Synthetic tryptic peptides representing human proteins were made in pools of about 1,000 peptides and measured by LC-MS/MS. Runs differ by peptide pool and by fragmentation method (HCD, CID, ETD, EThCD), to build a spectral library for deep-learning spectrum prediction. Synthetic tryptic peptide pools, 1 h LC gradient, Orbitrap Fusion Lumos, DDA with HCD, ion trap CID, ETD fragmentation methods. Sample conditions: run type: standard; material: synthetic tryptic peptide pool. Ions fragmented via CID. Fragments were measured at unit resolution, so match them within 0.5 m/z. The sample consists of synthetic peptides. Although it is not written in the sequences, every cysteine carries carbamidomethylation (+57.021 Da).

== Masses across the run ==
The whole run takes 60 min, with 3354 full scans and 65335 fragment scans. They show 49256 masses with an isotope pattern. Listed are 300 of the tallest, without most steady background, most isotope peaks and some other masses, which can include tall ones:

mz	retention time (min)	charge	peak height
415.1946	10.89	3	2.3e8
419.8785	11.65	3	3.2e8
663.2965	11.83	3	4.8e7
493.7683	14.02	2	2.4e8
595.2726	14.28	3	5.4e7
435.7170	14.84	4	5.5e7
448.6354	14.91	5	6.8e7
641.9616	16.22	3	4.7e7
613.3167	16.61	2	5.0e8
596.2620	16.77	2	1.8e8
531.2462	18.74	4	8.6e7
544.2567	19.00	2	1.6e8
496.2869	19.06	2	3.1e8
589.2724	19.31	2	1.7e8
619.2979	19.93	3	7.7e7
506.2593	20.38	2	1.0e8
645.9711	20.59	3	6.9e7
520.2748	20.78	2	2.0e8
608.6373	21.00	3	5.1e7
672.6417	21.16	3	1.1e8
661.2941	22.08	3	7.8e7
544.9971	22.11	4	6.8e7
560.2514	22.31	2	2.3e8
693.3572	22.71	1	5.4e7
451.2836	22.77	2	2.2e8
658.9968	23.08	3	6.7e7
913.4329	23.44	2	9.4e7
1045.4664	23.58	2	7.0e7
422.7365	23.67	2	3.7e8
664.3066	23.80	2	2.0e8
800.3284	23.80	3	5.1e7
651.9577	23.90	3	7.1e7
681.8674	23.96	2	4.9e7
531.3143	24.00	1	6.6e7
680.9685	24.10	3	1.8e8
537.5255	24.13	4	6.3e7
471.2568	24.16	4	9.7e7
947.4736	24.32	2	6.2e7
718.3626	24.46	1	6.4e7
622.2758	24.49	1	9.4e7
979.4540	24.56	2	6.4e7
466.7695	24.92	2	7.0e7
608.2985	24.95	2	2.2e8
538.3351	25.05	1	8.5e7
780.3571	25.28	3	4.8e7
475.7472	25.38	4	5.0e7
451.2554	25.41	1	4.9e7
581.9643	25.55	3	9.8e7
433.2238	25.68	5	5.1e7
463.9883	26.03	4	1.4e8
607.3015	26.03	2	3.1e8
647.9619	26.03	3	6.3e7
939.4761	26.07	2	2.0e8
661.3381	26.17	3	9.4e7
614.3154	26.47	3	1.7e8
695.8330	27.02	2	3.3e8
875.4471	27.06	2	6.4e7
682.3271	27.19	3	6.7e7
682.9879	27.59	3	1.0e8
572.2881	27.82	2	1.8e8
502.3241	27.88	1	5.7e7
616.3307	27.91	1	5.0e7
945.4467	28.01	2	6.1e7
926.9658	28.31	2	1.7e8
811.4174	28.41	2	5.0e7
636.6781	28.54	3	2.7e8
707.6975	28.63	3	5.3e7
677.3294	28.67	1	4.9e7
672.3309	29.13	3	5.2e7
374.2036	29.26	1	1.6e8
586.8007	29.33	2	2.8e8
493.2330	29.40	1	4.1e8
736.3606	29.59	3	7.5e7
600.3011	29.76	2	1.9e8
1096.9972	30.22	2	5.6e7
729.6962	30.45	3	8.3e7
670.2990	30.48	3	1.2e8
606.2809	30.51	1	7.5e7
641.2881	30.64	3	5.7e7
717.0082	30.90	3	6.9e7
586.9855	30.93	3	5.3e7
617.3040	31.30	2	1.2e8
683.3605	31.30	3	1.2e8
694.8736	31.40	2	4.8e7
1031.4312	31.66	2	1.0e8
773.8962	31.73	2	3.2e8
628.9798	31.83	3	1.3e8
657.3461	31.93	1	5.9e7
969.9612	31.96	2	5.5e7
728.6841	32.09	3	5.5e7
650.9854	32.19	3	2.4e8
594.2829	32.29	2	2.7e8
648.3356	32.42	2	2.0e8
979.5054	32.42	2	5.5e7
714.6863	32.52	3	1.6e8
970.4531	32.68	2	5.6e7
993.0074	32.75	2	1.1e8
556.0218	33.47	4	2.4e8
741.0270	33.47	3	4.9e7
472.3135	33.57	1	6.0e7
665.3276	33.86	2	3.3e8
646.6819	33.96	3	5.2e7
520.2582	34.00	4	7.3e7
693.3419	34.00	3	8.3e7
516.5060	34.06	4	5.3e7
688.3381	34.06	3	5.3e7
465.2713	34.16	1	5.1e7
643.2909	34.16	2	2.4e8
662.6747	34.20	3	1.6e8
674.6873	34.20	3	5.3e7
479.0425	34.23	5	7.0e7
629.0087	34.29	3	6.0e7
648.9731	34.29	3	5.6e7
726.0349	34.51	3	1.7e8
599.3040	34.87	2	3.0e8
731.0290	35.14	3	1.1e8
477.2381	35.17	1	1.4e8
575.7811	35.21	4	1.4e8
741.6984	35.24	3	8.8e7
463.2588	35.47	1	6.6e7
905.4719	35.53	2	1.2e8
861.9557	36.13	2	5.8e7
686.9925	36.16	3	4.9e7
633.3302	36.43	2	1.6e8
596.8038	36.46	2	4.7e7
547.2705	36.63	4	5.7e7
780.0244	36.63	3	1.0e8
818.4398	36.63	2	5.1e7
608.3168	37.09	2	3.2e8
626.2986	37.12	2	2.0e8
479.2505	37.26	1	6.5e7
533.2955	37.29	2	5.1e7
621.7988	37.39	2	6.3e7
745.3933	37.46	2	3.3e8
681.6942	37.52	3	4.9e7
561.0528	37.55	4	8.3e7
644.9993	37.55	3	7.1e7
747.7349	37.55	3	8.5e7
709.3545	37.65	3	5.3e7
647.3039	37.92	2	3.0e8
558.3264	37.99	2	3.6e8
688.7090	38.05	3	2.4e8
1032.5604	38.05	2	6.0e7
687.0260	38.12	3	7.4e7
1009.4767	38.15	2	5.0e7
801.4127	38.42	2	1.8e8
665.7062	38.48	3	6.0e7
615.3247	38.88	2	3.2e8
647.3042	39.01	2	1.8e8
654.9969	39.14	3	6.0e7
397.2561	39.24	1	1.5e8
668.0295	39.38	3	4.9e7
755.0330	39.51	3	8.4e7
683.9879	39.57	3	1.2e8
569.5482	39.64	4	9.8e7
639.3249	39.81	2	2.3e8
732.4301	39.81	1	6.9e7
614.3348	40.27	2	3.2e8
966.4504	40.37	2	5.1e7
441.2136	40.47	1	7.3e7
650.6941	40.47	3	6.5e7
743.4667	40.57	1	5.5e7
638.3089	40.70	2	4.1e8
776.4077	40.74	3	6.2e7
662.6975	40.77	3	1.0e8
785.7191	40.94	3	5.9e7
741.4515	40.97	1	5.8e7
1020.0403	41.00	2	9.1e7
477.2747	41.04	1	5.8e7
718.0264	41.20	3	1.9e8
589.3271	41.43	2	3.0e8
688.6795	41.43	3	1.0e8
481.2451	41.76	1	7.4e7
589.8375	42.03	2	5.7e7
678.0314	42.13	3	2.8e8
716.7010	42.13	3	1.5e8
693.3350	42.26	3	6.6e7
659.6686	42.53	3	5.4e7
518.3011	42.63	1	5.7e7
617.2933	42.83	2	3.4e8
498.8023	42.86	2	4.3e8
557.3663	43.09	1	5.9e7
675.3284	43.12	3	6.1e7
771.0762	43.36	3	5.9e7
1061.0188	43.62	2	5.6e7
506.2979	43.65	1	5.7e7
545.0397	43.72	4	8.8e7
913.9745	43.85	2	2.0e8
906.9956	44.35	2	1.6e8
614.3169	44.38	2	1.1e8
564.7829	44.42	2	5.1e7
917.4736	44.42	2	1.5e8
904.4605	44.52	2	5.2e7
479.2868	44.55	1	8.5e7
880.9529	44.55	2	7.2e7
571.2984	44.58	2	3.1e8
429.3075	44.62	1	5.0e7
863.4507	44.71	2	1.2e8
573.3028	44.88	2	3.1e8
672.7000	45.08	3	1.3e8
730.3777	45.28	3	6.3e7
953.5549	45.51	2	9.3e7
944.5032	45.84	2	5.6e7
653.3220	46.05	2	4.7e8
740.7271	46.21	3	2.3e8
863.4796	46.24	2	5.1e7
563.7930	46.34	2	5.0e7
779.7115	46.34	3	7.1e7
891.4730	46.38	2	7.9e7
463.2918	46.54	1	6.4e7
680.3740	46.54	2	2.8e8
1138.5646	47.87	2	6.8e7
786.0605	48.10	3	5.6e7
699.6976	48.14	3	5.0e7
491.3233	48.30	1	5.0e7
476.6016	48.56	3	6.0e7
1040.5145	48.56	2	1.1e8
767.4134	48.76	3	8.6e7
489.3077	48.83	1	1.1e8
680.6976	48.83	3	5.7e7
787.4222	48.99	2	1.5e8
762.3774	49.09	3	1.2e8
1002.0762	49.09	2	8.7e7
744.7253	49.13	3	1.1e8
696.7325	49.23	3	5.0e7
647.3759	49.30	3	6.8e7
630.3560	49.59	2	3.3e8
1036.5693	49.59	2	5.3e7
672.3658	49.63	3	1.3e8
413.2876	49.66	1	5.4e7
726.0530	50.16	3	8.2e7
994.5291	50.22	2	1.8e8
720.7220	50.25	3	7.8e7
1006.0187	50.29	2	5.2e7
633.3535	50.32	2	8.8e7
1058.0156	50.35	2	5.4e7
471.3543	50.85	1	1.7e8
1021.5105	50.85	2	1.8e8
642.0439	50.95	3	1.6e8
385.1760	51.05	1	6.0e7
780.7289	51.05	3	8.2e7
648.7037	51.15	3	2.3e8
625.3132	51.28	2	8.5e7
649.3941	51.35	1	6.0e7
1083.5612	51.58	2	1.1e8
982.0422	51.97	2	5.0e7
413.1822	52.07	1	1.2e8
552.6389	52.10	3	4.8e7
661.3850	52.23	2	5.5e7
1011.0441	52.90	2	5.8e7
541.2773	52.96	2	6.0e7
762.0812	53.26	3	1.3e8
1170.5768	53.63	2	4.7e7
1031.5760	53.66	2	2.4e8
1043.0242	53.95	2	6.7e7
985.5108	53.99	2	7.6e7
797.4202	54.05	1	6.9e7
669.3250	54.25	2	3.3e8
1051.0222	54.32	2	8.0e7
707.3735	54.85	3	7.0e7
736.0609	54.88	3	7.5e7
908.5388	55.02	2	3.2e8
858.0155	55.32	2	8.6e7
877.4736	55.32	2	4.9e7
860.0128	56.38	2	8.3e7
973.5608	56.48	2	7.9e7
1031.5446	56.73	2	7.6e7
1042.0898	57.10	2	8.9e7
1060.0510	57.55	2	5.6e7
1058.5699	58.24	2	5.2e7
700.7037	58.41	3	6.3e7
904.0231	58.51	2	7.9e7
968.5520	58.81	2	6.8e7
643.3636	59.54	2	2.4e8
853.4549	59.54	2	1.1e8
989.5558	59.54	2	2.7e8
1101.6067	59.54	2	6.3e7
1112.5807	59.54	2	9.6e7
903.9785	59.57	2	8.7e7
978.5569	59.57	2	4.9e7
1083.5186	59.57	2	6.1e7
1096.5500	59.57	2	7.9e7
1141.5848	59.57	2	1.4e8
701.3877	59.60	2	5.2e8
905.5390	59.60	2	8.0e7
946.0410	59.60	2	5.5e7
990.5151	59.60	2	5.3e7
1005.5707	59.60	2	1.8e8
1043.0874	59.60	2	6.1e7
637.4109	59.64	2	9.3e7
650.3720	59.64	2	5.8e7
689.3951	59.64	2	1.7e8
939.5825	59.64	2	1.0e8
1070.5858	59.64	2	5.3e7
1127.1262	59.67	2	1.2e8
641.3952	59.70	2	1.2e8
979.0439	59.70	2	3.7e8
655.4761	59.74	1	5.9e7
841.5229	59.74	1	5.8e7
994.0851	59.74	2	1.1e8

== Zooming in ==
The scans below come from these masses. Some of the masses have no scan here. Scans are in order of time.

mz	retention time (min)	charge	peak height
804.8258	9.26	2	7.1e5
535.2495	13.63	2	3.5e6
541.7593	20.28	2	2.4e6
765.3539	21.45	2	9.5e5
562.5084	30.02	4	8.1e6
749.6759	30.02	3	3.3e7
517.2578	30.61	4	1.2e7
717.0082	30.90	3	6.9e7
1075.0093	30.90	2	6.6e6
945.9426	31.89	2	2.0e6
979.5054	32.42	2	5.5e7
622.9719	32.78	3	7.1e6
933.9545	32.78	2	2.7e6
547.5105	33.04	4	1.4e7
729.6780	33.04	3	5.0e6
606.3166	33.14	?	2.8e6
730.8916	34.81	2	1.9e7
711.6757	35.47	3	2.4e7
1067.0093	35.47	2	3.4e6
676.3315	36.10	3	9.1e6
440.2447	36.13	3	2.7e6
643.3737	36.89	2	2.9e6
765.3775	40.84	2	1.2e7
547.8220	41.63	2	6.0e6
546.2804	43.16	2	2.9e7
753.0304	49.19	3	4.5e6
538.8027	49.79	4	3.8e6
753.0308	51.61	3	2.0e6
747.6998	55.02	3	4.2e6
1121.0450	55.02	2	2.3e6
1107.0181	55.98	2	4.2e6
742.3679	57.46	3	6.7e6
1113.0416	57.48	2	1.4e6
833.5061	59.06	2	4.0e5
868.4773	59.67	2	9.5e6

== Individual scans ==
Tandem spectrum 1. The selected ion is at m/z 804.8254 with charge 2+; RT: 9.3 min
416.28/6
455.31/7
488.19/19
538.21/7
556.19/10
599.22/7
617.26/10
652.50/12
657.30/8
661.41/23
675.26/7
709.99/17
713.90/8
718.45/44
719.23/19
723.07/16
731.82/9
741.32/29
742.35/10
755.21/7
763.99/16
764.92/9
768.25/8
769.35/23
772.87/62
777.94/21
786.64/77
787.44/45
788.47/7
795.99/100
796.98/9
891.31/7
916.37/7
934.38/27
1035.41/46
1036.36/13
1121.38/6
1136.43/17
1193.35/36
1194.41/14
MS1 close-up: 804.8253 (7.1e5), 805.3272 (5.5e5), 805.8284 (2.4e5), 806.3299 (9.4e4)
Shortlist:
  ATDQGTTESTEHM[+15.9949]GQ [confident, 99%]
Peak assignments: 416.28 b4, 455.31 b5-H2O, 488.19 y4, 556.19 b6-H2O, 599.22 y5-H2O, 617.26 y5, 652.50 y12-H2O++, 657.30 b7-H2O, 661.41 y12++, 675.26 b7, 709.99 y13-H2O++, 718.45 y6, 731.82 b14++, 769.35 y14++, 795.99 p-H2O++, 891.31 b9, 916.37 y8-H2O, 934.38 y8, 1035.41 y9, 1036.36 y9 isotope, 1121.38 b11, 1136.43 y10, 1193.35 y11, 1194.41 y11 isotope

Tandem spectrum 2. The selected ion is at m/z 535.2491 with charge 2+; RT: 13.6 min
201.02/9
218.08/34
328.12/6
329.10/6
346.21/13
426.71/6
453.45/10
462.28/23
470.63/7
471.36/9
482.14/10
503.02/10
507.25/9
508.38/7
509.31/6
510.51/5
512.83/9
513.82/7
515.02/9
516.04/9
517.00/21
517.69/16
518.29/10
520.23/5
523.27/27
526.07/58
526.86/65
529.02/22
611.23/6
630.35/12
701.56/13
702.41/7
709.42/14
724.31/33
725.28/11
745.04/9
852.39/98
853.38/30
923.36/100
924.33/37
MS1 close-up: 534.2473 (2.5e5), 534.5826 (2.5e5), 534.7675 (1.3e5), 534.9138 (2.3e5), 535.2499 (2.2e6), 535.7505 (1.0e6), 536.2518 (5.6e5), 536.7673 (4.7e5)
Shortlist:
  SGEAHELQAQ [confident, 99%]
Peak assignments: 201.02 y2-NH3, 218.08 y2, 346.21 y3, 426.71 b8++, 462.28 b9++, 482.14 b5, 526.07 p-H2O++, 611.23 b6, 724.31 b7, 852.39 b8, 853.38 b8 isotope, 923.36 b9, 924.33 b9 isotope

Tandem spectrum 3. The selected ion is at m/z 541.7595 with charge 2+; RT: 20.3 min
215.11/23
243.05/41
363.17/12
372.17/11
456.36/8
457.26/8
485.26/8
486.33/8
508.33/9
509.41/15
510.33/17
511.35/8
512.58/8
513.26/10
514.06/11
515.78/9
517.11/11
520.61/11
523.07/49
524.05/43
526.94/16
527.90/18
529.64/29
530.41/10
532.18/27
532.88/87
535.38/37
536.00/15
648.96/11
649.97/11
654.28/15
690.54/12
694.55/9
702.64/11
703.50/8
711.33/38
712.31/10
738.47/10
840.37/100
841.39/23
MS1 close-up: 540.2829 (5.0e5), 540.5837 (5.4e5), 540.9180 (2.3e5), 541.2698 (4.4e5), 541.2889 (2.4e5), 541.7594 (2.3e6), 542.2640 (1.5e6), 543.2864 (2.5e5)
Shortlist:
  LEEGGSFSTR [confident, 99%]
Peak assignments: 215.11 a2, 243.05 b2, 363.17 y3, 372.17 b3, 485.26 y9++, 486.33 b5, 510.33 y4, 511.35 y4 isotope, 532.88 p-H2O++, 654.28 y6, 711.33 y7, 712.31 y7 isotope, 840.37 y8, 841.39 y8 isotope

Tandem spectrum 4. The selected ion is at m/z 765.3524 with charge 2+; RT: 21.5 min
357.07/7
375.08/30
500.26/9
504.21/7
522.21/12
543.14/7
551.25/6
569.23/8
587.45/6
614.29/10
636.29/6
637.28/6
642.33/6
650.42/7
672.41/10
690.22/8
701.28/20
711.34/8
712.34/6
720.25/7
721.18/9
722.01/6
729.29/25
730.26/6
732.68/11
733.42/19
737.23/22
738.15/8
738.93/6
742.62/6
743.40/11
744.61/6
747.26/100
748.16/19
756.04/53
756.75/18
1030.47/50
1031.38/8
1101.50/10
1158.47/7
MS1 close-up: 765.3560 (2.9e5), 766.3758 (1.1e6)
Shortlist: not identified

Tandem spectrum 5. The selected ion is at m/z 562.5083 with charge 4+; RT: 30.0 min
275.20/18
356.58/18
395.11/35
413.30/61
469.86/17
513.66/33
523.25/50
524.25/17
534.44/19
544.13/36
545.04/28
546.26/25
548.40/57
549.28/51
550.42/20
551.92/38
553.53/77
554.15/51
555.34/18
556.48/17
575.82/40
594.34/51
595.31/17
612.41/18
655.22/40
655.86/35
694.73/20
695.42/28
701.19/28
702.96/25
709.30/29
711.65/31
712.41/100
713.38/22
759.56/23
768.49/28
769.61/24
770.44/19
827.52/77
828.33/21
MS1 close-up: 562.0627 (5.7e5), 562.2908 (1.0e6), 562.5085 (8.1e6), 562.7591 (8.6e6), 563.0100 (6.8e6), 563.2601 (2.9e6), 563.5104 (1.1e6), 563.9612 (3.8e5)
Shortlist:
  HQPGEYIFHAENDDAQFTK [confident, 99%]
Peak assignments: 275.20 b5++, 356.58 b6++, 395.11 y3, 413.30 b7++, 513.66 b13+++, 523.25 y4, 524.25 y4 isotope, 534.44 y9++, 551.92 b14+++, 575.82 b15+++, 594.34 y5, 595.31 y5 isotope, 655.22 b11++, 701.19 b18+++, 709.30 y6, 768.49 y13++, 827.52 b14++

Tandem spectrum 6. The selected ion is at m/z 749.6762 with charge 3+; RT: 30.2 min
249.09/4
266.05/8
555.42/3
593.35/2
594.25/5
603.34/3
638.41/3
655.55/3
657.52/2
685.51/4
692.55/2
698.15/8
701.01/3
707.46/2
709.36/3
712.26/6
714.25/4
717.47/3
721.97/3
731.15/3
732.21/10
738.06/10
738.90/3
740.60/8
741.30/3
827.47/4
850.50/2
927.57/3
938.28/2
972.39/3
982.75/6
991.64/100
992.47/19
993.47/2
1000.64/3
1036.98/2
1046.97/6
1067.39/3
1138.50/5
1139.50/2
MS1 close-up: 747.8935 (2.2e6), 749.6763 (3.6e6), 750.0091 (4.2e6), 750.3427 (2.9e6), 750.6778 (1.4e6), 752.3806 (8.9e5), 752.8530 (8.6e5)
Same neutral mass as scan 5, at another charge and at about the same time. Recurring here: scan 5's b14++, y5 and y6.
Shortlist:
  HQPGEYIFHAENDDAQFTK [confident, 99%]
Peak assignments: 249.09 b2-NH3, 266.05 b2, 555.42 b9++, 594.25 y5, 638.41 y11++, 709.36 y6, 827.47 b14++, 938.28 y8, 972.39 b8, 991.64 y17++, 1067.39 y9, 1138.50 y10, 1139.50 y10 isotope

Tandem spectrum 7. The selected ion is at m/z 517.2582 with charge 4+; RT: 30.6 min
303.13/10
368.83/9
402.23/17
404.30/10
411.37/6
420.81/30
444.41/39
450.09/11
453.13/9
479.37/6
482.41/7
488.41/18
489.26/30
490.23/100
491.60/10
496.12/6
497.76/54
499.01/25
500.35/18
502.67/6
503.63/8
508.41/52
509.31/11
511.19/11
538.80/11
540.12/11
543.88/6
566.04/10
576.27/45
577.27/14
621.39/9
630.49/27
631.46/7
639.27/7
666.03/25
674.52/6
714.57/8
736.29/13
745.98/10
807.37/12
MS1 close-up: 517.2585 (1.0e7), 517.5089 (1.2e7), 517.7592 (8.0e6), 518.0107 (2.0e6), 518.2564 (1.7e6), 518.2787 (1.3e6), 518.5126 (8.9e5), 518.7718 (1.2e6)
Shortlist:
  HDAESVLKHLEACSSVQR [confident, 99%]
Peak assignments: 303.13 y2, 368.83 y6++, 402.23 y3, 404.30 y7++, 420.81 b11+++, 444.41 b12+++, 453.13 b4, 489.26 y4, 497.76 b13+++, 500.35 b9-H2O++, 538.80 y14+++, 540.12 b5, 566.04 b10++, 576.27 y5, 577.27 y5 isotope, 621.39 b11-H2O++, 630.49 b11++, 639.27 b6, 666.03 b12++, 714.57 y12++, 736.29 y6, 745.98 b13++, 807.37 y7

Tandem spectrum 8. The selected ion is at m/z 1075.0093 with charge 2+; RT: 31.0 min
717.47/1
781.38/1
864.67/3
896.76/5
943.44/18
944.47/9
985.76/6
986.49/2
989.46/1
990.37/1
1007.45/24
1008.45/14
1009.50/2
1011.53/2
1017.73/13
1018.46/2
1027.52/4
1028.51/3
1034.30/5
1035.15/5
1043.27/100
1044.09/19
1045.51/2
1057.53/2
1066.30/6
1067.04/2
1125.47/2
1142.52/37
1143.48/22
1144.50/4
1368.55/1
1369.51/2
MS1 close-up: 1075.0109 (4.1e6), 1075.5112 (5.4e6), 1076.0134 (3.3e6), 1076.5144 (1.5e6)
Shortlist:
  DLESLSPREDPEM[+15.9949]STALSR [fairly confident, 90%]
Peak assignments: 781.38 y7, 896.76 y16++, 1007.45 y9, 1008.45 y9 isotope, 1017.73 y18++, 1027.52 b9, 1028.51 b9 isotope, 1142.52 b10, 1143.48 b10 isotope

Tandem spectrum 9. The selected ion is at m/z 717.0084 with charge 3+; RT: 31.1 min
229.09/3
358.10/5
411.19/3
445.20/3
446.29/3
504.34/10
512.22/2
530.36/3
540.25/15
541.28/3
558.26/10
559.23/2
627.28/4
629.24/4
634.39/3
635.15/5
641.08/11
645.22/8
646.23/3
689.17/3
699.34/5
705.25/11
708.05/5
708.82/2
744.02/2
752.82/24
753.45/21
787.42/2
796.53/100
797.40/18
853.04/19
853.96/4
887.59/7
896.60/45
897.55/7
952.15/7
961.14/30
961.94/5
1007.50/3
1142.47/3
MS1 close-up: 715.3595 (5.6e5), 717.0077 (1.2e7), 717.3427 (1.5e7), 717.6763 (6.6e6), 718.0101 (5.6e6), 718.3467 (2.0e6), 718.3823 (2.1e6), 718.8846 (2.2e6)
The same neutral mass as scan 8, at another charge and at about the same time. The peaks in common include that scan's b10, y9 and y16++.
Shortlist:
  DLESLSPREDPEM[+15.9949]STALSR [confident, 99%]
Peak assignments: 229.09 b2, 358.10 b3, 445.20 b4, 504.34 y9++, 540.25 b5-H2O, 541.28 b5-H2O isotope, 558.26 b5, 559.23 b5 isotope, 627.28 b6-H2O, 634.39 y6, 641.08 y17+++, 645.22 b6, 646.23 b6 isotope, 752.82 y13++, 787.42 y14-H2O++, 796.53 y14++, 853.04 y15++, 896.60 y16++, 961.14 y17++, 1007.50 y9, 1142.47 b10

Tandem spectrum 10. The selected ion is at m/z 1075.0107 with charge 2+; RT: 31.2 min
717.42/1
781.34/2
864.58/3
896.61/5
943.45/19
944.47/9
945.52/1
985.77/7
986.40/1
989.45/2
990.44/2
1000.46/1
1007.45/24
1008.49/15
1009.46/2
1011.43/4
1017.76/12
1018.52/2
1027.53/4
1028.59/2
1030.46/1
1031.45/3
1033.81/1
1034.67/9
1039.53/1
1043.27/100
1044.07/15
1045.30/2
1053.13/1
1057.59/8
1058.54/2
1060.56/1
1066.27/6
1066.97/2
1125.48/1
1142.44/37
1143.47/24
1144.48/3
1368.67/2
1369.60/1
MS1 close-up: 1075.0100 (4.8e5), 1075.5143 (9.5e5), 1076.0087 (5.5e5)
The same precursor as scan 8 and at about the same time. Recurring here: scan 8's b9, b10, y9, y16++ and y18++.
Shortlist:
  DLESLSPREDPEM[+15.9949]STALSR [fairly confident, 90%]
Peak assignments: 896.61 y16++, 1007.45 y9, 1008.49 y9 isotope, 1017.76 y18++, 1027.53 b9, 1028.59 b9 isotope, 1142.44 b10, 1143.47 b10 isotope

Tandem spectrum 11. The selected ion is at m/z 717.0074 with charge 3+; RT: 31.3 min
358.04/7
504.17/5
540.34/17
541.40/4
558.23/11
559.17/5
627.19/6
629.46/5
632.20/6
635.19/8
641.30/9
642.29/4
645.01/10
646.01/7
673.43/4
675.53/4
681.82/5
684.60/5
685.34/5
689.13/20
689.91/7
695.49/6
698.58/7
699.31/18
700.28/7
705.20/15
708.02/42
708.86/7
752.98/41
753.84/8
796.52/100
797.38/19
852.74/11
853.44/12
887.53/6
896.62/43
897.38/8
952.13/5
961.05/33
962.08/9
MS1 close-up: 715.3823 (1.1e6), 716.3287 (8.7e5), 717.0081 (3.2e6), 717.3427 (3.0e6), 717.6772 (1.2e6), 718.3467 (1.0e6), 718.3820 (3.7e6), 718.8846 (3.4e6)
Same precursor as scan 9 and at about the same time. Recurring here: scan 9's b5, b6, y9++, y13++, y14++, y16++, y17++ and y17+++.
Shortlist:
  DLESLSPREDPEM[+15.9949]STALSR [fairly confident, 90%]
Peak assignments: 358.04 b3, 504.17 y9++, 558.23 b5, 559.17 b5 isotope, 627.19 b6-H2O, 641.30 y17+++, 645.01 b6, 752.98 y13++, 796.52 y14++, 852.74 y15++ or b15++, 896.62 y16++, 961.05 y17++

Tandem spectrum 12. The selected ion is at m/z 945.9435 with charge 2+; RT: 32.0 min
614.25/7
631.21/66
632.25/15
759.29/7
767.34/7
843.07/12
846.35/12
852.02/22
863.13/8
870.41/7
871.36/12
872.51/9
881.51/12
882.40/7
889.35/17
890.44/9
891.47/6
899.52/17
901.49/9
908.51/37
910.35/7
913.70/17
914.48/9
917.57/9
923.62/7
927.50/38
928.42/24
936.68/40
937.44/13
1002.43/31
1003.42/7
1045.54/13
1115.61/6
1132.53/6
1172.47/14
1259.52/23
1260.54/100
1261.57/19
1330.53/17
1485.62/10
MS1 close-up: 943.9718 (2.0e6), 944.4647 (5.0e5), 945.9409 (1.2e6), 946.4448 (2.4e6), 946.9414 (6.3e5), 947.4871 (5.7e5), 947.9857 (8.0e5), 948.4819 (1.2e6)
Shortlist:
  ASDTWASGIRSQPQGCLG [confident, 99%]
Peak assignments: 631.21 y6, 632.25 b6, 759.29 y7, 846.35 y8, 852.02 b16++, 871.36 b9-H2O, 889.35 b9, 890.44 b9 isotope, 901.49 y17-H2O++, 908.51 b17++, 910.35 y17++, 936.68 p-H2O++, 1002.43 y9, 1003.42 y9 isotope, 1045.54 b10, 1132.53 b11, 1172.47 y11, 1259.52 y12, 1260.54 b12, 1261.57 b12 isotope, 1330.53 y13, 1485.62 b14

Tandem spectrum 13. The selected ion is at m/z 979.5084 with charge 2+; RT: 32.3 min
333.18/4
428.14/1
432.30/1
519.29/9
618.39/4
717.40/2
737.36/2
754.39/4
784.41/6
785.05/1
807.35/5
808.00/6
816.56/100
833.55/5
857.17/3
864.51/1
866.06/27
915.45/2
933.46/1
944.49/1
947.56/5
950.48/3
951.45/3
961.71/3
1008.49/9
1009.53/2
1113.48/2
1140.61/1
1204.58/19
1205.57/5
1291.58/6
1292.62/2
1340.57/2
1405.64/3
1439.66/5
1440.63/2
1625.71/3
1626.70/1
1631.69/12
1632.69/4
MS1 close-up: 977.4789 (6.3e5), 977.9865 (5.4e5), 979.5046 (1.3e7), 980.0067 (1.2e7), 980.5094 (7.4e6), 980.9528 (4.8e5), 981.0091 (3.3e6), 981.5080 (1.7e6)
Shortlist:
  VQVPENSPVGSM[+15.9949]VVSVSAR [confident, 99%]
Peak assignments: 333.18 y3, 432.30 y4, 519.29 y5, 618.39 y6, 717.40 y7, 737.36 b7-NH3, 754.39 b7, 807.35 y16-H2O++, 816.56 y16++, 833.55 b8-H2O, 864.51 y8, 866.06 y17++, 950.48 b9, 1008.49 y10, 1009.53 y10 isotope, 1204.58 y12, 1205.57 y12 isotope, 1291.58 y13, 1292.62 y13 isotope, 1340.57 b13, 1405.64 y14, 1439.66 b14, 1440.63 b14 isotope, 1625.71 b16, 1626.70 b16 isotope, 1631.69 y16, 1632.69 y16 isotope

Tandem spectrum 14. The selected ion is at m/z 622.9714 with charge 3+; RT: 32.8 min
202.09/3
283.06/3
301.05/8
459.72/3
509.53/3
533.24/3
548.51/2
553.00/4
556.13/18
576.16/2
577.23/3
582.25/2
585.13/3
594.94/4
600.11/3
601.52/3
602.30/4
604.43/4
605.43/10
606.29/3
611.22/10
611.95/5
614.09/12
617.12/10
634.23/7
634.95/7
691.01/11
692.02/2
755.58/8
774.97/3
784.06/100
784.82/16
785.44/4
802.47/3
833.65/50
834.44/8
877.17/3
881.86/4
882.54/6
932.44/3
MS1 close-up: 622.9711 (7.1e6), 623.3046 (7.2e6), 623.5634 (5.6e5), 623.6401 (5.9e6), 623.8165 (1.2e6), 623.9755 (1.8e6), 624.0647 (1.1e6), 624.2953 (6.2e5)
Shortlist:
  NSVGEIYSLQGHGFGSSK [confident, 99%]
Peak assignments: 202.09 b2, 301.05 b3, 509.53 y10++, 553.00 y11++, 556.13 y16+++, 617.12 p-H2O+++, 691.01 y13++, 755.58 y14++, 784.06 y15++, 833.65 y16++, 877.17 y17++

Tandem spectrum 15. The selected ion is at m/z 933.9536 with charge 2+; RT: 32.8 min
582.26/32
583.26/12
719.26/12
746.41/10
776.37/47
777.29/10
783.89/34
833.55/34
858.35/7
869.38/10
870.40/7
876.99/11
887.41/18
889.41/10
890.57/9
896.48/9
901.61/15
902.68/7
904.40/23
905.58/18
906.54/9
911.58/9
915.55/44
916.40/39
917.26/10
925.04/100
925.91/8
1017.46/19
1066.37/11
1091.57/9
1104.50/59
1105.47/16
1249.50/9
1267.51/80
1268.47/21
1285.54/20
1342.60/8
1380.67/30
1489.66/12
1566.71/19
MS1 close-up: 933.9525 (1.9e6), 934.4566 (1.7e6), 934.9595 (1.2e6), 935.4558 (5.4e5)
The same neutral mass as scan 14, in a different charge state and at about the same time. The peaks in common include scan 14's y15++, y16++ and y17++.
Shortlist:
  NSVGEIYSLQGHGFGSSK [confident, 99%]
Peak assignments: 582.26 y6, 719.26 y7, 746.41 b7-NH3 or y14-H2O++, 776.37 y8, 777.29 y8 isotope, 783.89 y15++, 833.55 y16++, 876.99 y17++, 887.41 y9-NH3, 904.40 y9, 925.04 p-H2O++, 1017.46 y10, 1091.57 b10, 1104.50 y11, 1105.47 y11 isotope, 1249.50 y12-H2O, 1267.51 y12, 1268.47 y12 isotope, 1285.54 b12, 1342.60 b13, 1380.67 y13, 1489.66 b14, 1566.71 y15

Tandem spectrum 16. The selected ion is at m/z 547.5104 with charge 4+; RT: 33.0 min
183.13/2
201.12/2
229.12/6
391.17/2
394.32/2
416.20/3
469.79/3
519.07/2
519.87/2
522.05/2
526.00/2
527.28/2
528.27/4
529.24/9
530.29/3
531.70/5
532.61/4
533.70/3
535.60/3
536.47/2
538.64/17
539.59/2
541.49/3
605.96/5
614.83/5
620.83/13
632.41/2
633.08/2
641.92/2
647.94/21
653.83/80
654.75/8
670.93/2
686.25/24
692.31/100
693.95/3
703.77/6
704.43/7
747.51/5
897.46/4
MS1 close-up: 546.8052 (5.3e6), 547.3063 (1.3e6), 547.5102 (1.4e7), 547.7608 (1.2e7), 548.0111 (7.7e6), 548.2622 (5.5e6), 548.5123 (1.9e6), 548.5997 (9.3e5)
Shortlist:
  IDVNDHSPVFFENEM[+15.9949]HLK [fairly confident, 90%]
Peak assignments: 229.12 b2, 391.17 b7++, 394.32 y6++, 529.24 a5, 538.64 y13-H2O+++ or y13-NH3+++, 605.96 y9++, 620.83 y15+++, 653.83 y16+++, 686.25 y17-H2O+++, 703.77 y11++, 747.51 y12++

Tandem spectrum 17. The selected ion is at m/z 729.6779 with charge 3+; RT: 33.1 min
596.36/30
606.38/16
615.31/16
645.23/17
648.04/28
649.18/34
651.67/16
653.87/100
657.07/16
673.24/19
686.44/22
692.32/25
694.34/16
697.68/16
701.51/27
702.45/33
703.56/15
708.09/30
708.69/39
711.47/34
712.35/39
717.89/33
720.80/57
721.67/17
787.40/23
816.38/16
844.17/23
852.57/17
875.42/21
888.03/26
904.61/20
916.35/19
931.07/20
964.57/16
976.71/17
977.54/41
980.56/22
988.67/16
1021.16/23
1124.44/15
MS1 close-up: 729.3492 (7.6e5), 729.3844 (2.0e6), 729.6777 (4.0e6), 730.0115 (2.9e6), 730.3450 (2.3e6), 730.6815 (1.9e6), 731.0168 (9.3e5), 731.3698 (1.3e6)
Shortlist:
  IDVNDHSPVFFENEM[+15.9949]HLK [confident, 99%]
Peak assignments: 653.87 y16+++, 673.24 y5, 694.34 b6, 787.40 y6, 816.38 y13++, 916.35 y7, 964.57 b16++, 977.54 b9, 1021.16 b17++, 1124.44 b10

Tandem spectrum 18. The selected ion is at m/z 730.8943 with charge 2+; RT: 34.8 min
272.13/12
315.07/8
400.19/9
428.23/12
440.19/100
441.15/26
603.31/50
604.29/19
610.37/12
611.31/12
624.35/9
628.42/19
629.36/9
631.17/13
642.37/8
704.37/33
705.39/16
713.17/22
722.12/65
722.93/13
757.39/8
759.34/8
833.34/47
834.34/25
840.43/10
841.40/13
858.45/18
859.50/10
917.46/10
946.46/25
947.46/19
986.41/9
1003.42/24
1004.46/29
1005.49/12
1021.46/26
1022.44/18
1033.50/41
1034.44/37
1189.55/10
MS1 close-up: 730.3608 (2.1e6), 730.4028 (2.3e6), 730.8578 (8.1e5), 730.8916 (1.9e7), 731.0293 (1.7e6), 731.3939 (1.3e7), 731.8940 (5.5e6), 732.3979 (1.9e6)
Shortlist:
  LSNLSLETYPAPR [confident, 99%]
Peak assignments: 272.13 y2, 315.07 b3, 400.19 a4, 428.23 b4, 440.19 y4, 441.15 y4 isotope, 603.31 y5, 604.29 y5 isotope, 610.37 b6-H2O, 628.42 b6, 629.36 b6 isotope, 704.37 y6, 705.39 y6 isotope, 722.12 p-H2O++, 757.39 b7, 833.34 y7, 834.34 y7 isotope, 840.43 b8-H2O, 841.40 b8-NH3, 858.45 b8, 859.50 b8 isotope, 946.46 y8, 947.46 y8 isotope, 1003.42 b9-H2O, 1004.46 b9-NH3, 1005.49 b9-NH3 isotope, 1021.46 b9, 1022.44 b9 isotope, 1033.50 y9, 1189.55 b11

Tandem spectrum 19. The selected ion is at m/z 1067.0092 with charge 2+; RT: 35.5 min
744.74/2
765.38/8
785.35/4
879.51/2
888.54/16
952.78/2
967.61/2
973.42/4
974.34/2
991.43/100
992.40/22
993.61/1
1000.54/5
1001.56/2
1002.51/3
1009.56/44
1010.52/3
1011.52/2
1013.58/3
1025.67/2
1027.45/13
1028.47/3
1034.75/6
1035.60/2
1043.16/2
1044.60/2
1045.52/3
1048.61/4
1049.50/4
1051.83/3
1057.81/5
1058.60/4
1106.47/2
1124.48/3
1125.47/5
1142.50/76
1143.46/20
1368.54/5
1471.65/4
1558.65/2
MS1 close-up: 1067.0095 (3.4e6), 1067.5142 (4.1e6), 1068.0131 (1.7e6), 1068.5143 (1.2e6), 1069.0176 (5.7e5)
Relative to scan 9, the neutral mass is about 16.00 Da lighter. Shared peaks include that scan's b10. Moved by the same mass, divided by the ion's charge: that scan's y9 to 991.43, y16++ to 888.54.
Shortlist:
  DLESLSPREDPEMSTALSR [fairly confident, 90%]
Peak assignments: 765.38 y7, 888.54 y16++, 973.42 y9-H2O, 991.43 y9, 992.40 y9 isotope, 1000.54 y18-H2O++, 1009.56 y18++, 1027.45 b9, 1028.47 b9 isotope, 1124.48 b10-H2O, 1125.47 b10-NH3, 1142.50 b10, 1143.46 b10 isotope, 1368.54 b12

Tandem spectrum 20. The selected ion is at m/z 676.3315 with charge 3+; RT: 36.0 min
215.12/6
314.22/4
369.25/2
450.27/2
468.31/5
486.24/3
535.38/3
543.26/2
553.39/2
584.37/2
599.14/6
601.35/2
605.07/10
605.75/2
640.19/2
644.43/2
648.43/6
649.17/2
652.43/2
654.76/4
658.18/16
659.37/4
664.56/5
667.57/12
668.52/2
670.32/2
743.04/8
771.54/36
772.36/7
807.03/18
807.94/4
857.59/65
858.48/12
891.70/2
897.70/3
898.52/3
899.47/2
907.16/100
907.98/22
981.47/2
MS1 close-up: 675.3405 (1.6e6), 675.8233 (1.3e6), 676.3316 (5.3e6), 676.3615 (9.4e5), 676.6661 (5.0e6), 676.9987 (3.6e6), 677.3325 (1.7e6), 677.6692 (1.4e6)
Shortlist:
  TLVTAGGAWTGPGCWHEVK [confident, 99%]
Peak assignments: 215.12 b2, 314.22 b3, 468.31 b5-H2O, 486.24 b5, 535.38 y9++, 605.07 y17+++, 743.04 y13++, 771.54 y14++, 807.03 y15++, 857.59 y16++ or b9, 907.16 y17++

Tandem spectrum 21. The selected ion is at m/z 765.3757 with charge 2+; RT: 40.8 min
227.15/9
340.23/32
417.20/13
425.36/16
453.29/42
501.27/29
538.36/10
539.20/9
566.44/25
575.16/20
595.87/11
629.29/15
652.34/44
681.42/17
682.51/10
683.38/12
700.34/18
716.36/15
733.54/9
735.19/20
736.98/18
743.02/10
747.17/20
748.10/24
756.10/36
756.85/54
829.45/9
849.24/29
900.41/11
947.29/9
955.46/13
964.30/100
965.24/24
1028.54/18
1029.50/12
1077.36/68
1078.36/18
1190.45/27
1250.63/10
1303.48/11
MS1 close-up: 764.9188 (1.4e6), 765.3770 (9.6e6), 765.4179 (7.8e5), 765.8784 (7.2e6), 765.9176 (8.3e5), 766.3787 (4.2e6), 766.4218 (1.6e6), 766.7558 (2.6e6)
Shortlist:
  ILLLIDNCSAHNM[+15.9949] [confident, 99%]
Peak assignments: 227.15 b2, 340.23 b3, 417.20 y3, 425.36 a4 or y7++, 453.29 b4, 538.36 a5, 566.44 b5, 575.16 y5, 595.87 y10++, 652.34 y11++, 681.42 b6, 735.19 y6, 756.10 p-H2O++, 849.24 y7, 947.29 y8-NH3, 955.46 b8, 964.30 y8, 965.24 y8 isotope, 1077.36 y9, 1078.36 y9 isotope, 1190.45 y10, 1250.63 b11, 1303.48 y11

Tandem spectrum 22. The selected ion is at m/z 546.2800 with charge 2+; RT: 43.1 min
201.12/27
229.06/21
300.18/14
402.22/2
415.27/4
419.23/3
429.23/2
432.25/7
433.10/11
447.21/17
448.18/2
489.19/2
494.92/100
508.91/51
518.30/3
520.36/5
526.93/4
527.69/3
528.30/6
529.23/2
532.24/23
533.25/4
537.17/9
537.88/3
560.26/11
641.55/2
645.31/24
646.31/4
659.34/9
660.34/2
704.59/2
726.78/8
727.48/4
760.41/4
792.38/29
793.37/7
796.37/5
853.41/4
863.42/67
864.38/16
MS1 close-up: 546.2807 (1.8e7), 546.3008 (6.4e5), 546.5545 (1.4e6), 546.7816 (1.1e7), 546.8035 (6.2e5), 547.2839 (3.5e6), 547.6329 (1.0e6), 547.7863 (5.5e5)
Shortlist:
  DIAFIVHGYG [confident, 99%]
Peak assignments: 201.12 a2, 229.06 b2, 300.18 b3, 419.23 a4, 429.23 b4-H2O, 432.25 y8++, 433.10 y4, 447.21 b4, 448.18 b4 isotope, 508.91 b9++, 532.24 y5, 533.25 y5 isotope, 537.17 p-H2O++, 560.26 b5, 645.31 y6, 646.31 y6 isotope, 659.34 b6, 660.34 b6 isotope, 792.38 y7, 793.37 y7 isotope, 796.37 b7, 853.41 b8, 863.42 y8, 864.38 y8 isotope

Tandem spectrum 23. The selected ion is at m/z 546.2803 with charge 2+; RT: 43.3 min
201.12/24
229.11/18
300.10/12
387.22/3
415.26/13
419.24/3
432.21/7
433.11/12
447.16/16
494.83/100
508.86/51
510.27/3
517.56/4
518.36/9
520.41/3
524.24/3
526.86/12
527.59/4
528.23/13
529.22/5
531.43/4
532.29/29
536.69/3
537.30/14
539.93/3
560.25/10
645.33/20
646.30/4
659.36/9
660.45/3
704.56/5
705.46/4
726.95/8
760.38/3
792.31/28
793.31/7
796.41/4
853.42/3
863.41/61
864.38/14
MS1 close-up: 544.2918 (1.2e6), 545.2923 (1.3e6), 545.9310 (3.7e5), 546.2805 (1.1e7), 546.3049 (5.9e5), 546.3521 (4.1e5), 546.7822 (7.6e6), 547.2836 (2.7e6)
The same precursor as scan 22 and at about the same time. Shared peaks include that scan's b8, b9++, y4, y5, y6, y7, y8 and y8++.
Shortlist:
  DIAFIVHGYG [confident, 99%]
Peak assignments: 201.12 a2, 229.11 b2, 300.10 b3, 419.24 a4, 432.21 y8++, 433.11 y4, 447.16 b4, 508.86 b9++, 532.29 y5, 537.30 p-H2O++, 560.25 b5, 645.33 y6, 646.30 y6 isotope, 659.36 b6, 660.45 b6 isotope, 792.31 y7, 793.31 y7 isotope, 796.41 b7, 853.42 b8, 863.41 y8, 864.38 y8 isotope

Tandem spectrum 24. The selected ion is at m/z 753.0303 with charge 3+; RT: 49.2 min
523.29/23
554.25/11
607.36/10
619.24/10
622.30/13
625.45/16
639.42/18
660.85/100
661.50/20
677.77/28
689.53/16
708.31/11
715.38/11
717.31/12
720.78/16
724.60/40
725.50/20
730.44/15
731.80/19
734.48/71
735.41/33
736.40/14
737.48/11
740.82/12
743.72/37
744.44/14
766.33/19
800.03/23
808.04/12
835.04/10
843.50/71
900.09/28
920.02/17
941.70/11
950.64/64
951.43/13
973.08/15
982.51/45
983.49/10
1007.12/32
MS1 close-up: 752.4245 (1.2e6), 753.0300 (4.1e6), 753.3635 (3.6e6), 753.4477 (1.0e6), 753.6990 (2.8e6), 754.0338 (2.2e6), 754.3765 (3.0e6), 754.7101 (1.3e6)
Shortlist:
  DEITLSMLKSM[+15.9949]LLM[+15.9949]EAEDR [fairly confident, 95%]
Peak assignments: 554.25 b5-H2O, 619.24 y5, 677.77 y11++, 734.48 y12++, 766.33 y6, 800.03 y13++, 843.50 y14++, 900.09 y15++, 920.02 b16++, 950.64 y16++, 1007.12 y17++

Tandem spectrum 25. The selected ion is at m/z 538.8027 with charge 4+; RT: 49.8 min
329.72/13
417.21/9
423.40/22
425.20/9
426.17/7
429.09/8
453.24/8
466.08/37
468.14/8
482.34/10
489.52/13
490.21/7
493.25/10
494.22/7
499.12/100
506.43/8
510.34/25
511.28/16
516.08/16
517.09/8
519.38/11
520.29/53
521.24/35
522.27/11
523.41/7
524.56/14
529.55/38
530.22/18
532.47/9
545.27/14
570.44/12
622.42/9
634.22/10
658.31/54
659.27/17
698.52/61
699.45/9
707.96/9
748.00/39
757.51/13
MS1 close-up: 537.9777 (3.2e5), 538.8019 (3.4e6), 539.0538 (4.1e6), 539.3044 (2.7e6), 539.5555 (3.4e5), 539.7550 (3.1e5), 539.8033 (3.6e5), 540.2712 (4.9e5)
Shortlist:
  HVEPDHVLIVQQVLQELR [fairly confident, 90%]
Peak assignments: 329.72 y5++, 417.21 y3, 466.08 b12+++, 499.12 b13+++, 545.27 y4, 570.44 b10++, 634.22 b11++, 658.31 y5, 659.27 y5 isotope, 698.52 b12++, 748.00 b13++, 757.51 y6

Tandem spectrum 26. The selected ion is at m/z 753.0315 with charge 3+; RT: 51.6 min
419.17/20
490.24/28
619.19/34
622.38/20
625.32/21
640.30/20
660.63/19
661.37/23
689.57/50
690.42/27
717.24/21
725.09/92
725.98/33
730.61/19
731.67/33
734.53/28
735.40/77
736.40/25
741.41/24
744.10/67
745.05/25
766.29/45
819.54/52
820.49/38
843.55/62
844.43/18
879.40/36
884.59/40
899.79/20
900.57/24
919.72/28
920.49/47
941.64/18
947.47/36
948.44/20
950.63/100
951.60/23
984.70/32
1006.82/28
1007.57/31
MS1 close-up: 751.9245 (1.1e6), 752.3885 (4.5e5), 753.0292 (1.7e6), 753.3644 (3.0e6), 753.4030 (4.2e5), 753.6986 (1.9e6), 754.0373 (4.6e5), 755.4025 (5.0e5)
The same precursor as scan 24, but 2 min later. Shared peaks include scan 24's y5, y6, y12++, y14++, y15++, y16++ and y17++.
Shortlist:
  DEITLSMLKSM[+15.9949]LLM[+15.9949]EAEDR [tentative, 55%]
  DEITLSM[+15.9949]LKSMLLM[+15.9949]EAEDR [tentative, 40%]
The peaks do not settle the modification site.
Peak assignments, assuming the first: 419.17 y3, 490.24 y4, 619.19 y5, 734.53 y12++, 766.29 y6, 843.55 y14++, 879.40 y7, 884.59 b15++, 899.79 y15++, 941.64 y16-H2O++, 950.63 y16++, 984.70 b17++, 1006.82 y17++

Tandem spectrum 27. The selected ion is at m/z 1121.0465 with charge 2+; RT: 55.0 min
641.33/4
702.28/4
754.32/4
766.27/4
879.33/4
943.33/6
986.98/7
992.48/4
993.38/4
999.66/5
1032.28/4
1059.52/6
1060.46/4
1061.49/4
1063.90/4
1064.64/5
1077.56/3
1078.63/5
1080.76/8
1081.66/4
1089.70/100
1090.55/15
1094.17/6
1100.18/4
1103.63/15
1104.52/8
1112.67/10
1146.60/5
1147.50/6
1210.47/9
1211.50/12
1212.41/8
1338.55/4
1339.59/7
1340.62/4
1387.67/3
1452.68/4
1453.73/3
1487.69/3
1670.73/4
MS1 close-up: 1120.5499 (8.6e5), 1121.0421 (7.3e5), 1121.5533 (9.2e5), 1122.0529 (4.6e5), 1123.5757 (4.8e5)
Shortlist:
  DEITLSMLKSMLLM[+15.9949]EAEDR [fairly confident, 90%]
Peak assignments: 641.33 b6-H2O, 766.27 y6, 879.33 y7, 992.48 y8, 1210.47 y10, 1338.55 y11

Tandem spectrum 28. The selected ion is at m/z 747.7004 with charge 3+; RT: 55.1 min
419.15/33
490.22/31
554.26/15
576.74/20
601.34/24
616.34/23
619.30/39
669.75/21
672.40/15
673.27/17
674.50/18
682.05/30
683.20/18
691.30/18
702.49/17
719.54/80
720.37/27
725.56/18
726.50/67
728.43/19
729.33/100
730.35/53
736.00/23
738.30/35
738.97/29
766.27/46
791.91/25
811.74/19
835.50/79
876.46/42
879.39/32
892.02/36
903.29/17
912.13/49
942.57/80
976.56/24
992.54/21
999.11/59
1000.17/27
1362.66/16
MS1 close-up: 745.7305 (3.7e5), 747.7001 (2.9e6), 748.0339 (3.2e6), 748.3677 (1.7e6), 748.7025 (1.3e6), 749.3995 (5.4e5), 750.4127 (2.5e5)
Same neutral mass as scan 27, in a different charge state and at about the same time. Recurring here: scan 27's y6, y7 and y8.
Shortlist:
  DEITLSMLKSMLLM[+15.9949]EAEDR [confident, 99%]
Peak assignments: 419.15 y3, 490.22 y4, 554.26 b5-H2O, 601.34 y5-H2O, 616.34 b11-H2O++, 619.30 y5, 669.75 y11++, 682.05 b12++, 726.50 y12++, 738.30 b13++, 766.27 y6, 791.91 y13++, 811.74 b14++, 835.50 y14++, 876.46 b15++, 879.39 y7, 892.02 y15++, 912.13 b16++, 942.57 y16++, 976.56 b17++, 992.54 y8, 999.11 y17++, 1362.66 b12

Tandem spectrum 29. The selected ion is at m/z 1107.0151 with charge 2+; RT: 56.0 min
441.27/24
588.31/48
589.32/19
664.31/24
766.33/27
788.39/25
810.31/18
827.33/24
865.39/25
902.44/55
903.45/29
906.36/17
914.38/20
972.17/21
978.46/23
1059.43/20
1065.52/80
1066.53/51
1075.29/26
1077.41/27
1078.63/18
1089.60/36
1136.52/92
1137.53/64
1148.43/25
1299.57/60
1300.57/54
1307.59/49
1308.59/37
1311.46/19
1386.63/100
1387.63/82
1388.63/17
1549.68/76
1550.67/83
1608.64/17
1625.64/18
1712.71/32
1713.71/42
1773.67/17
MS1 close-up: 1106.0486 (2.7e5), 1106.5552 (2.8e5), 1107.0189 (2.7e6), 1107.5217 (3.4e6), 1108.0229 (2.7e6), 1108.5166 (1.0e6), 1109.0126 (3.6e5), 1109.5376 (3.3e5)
Shortlist:
  NIDSAYYSYAYNSIFFFK [confident, 99%]
Peak assignments: 441.27 y3, 588.31 y4, 589.32 y4 isotope, 664.31 b6, 766.33 y12-H2O++, 788.39 y6, 810.31 b7-NH3, 827.33 b7, 902.44 y7, 903.45 y7 isotope, 914.38 b8, 1059.43 b9-H2O, 1065.52 y8, 1066.53 y8 isotope, 1077.41 b9, 1136.52 y9, 1137.53 y9 isotope, 1148.43 b10, 1299.57 y10, 1300.57 y10 isotope, 1311.46 b11, 1386.63 y11, 1387.63 y11 isotope, 1549.68 y12, 1550.67 y12 isotope, 1608.64 b14-NH3, 1625.64 b14, 1712.71 y13, 1713.71 y13 isotope

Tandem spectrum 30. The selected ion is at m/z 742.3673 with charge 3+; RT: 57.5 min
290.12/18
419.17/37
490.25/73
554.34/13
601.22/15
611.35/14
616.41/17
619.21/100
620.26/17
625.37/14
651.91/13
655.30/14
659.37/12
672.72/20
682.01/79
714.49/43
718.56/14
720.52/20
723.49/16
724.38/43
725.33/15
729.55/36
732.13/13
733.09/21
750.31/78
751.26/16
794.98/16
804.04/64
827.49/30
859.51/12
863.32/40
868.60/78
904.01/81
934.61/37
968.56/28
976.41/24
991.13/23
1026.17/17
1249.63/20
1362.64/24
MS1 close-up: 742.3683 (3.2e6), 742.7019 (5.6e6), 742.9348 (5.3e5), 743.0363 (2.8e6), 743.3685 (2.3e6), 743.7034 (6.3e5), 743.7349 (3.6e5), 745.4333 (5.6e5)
Compared with scan 27, the neutral mass is about 16.00 Da lighter. Moved by the same mass: that scan's y6 to 750.31, y7 to 863.32, y8 to 976.41.
Shortlist:
  DEITLSMLKSMLLMEAEDR [confident, 99%]
Peak assignments: 290.12 y2, 419.17 y3, 490.25 y4, 554.34 y9++ or b5-H2O, 601.22 y5-H2O, 616.41 b11-H2O++, 619.21 y5, 620.26 y5 isotope, 625.37 b11++, 659.37 b6, 682.01 b12++, 718.56 y12++, 729.55 b13-H2O++, 750.31 y6, 751.26 y6 isotope, 794.98 b14-H2O++, 804.04 b14++, 827.49 y14++, 859.51 b15-H2O++, 863.32 y7, 868.60 b15++, 904.01 b16++, 934.61 y16++, 968.56 b17++, 976.41 y8, 991.13 y17++, 1026.17 b18++, 1249.63 b11, 1362.64 b12

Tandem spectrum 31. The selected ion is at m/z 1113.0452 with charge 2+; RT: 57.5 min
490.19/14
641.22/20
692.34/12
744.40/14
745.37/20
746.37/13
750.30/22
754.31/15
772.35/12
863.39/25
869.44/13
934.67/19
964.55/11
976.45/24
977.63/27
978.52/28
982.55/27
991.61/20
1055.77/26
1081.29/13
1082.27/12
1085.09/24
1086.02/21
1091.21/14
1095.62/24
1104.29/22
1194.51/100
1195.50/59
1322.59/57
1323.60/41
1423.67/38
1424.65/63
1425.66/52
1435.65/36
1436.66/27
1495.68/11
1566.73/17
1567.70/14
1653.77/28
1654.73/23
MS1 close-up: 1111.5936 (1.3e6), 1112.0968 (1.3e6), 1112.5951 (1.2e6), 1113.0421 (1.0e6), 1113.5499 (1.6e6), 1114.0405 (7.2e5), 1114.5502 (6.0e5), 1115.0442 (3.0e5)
Same neutral mass as scan 30, in a different charge state and at about the same time. The peaks in common include that scan's y4, y6, y7, y8 and y16++.
Shortlist:
  DEITLSMLKSMLLMEAEDR [confident, 99%]
Peak assignments: 490.19 y4, 641.22 b6-H2O, 750.30 y6, 772.35 b7-H2O, 863.39 y7, 934.67 y16++, 976.45 y8, 1055.77 y18++, 1104.29 p-H2O++, 1194.51 y10, 1195.50 y10 isotope, 1322.59 y11, 1323.60 y11 isotope, 1435.65 y12, 1436.66 y12 isotope, 1566.73 y13, 1567.70 y13 isotope, 1653.77 y14, 1654.73 y14 isotope

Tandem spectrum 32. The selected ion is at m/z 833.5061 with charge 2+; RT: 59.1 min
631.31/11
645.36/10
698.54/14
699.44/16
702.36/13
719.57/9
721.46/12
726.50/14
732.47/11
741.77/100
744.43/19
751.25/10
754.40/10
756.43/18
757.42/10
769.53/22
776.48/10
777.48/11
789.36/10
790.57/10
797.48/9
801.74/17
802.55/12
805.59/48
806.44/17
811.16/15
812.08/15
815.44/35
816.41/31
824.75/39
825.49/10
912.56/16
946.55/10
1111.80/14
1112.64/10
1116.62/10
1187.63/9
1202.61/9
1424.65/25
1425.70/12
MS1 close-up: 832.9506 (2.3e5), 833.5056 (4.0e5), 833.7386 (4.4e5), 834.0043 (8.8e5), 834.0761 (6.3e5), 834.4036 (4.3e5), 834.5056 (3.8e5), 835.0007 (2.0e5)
Shortlist:
  ITGALGQLGVGLANLLR [leaning, 65%]
  something else [doubtful, 35%]
Peak assignments: 699.44 y6, 726.50 y15++ or a8, 754.40 b8, 756.43 y7, 757.42 y7 isotope, 824.75 p-H2O++, 912.56 y9

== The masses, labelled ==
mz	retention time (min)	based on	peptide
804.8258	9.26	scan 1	ATDQGTTESTEHM[+15.9949]GQ
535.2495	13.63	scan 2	SGEAHELQAQ
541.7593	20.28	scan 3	LEEGGSFSTR
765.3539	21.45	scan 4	not assigned
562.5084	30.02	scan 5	HQPGEYIFHAENDDAQFTK
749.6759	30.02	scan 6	HQPGEYIFHAENDDAQFTK
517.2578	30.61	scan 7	HDAESVLKHLEACSSVQR
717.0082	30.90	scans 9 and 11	DLESLSPREDPEM[+15.9949]STALSR
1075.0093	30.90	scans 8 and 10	DLESLSPREDPEM[+15.9949]STALSR
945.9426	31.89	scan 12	ASDTWASGIRSQPQGCLG
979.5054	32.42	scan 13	VQVPENSPVGSM[+15.9949]VVSVSAR
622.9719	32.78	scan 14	NSVGEIYSLQGHGFGSSK
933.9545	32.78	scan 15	NSVGEIYSLQGHGFGSSK
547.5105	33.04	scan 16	IDVNDHSPVFFENEM[+15.9949]HLK
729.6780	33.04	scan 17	IDVNDHSPVFFENEM[+15.9949]HLK
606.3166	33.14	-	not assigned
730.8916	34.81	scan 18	LSNLSLETYPAPR
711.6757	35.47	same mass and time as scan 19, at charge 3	DLESLSPREDPEMSTALSR
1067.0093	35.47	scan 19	DLESLSPREDPEMSTALSR
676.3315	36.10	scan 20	TLVTAGGAWTGPGCWHEVK
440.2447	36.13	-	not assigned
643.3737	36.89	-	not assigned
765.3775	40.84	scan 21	ILLLIDNCSAHNM[+15.9949]
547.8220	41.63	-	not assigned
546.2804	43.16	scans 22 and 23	DIAFIVHGYG
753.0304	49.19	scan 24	DEITLSMLKSM[+15.9949]LLM[+15.9949]EAEDR
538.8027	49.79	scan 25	HVEPDHVLIVQQVLQELR
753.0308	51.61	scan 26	DEITLSMLKSM[+15.9949]LLM[+15.9949]EAEDR (site uncertain)
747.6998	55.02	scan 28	DEITLSMLKSMLLM[+15.9949]EAEDR
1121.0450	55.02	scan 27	DEITLSMLKSMLLM[+15.9949]EAEDR
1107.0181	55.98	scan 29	NIDSAYYSYAYNSIFFFK
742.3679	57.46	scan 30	DEITLSMLKSMLLMEAEDR
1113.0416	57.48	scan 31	DEITLSMLKSMLLMEAEDR
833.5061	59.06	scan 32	ITGALGQLGVGLANLLR (uncertain)
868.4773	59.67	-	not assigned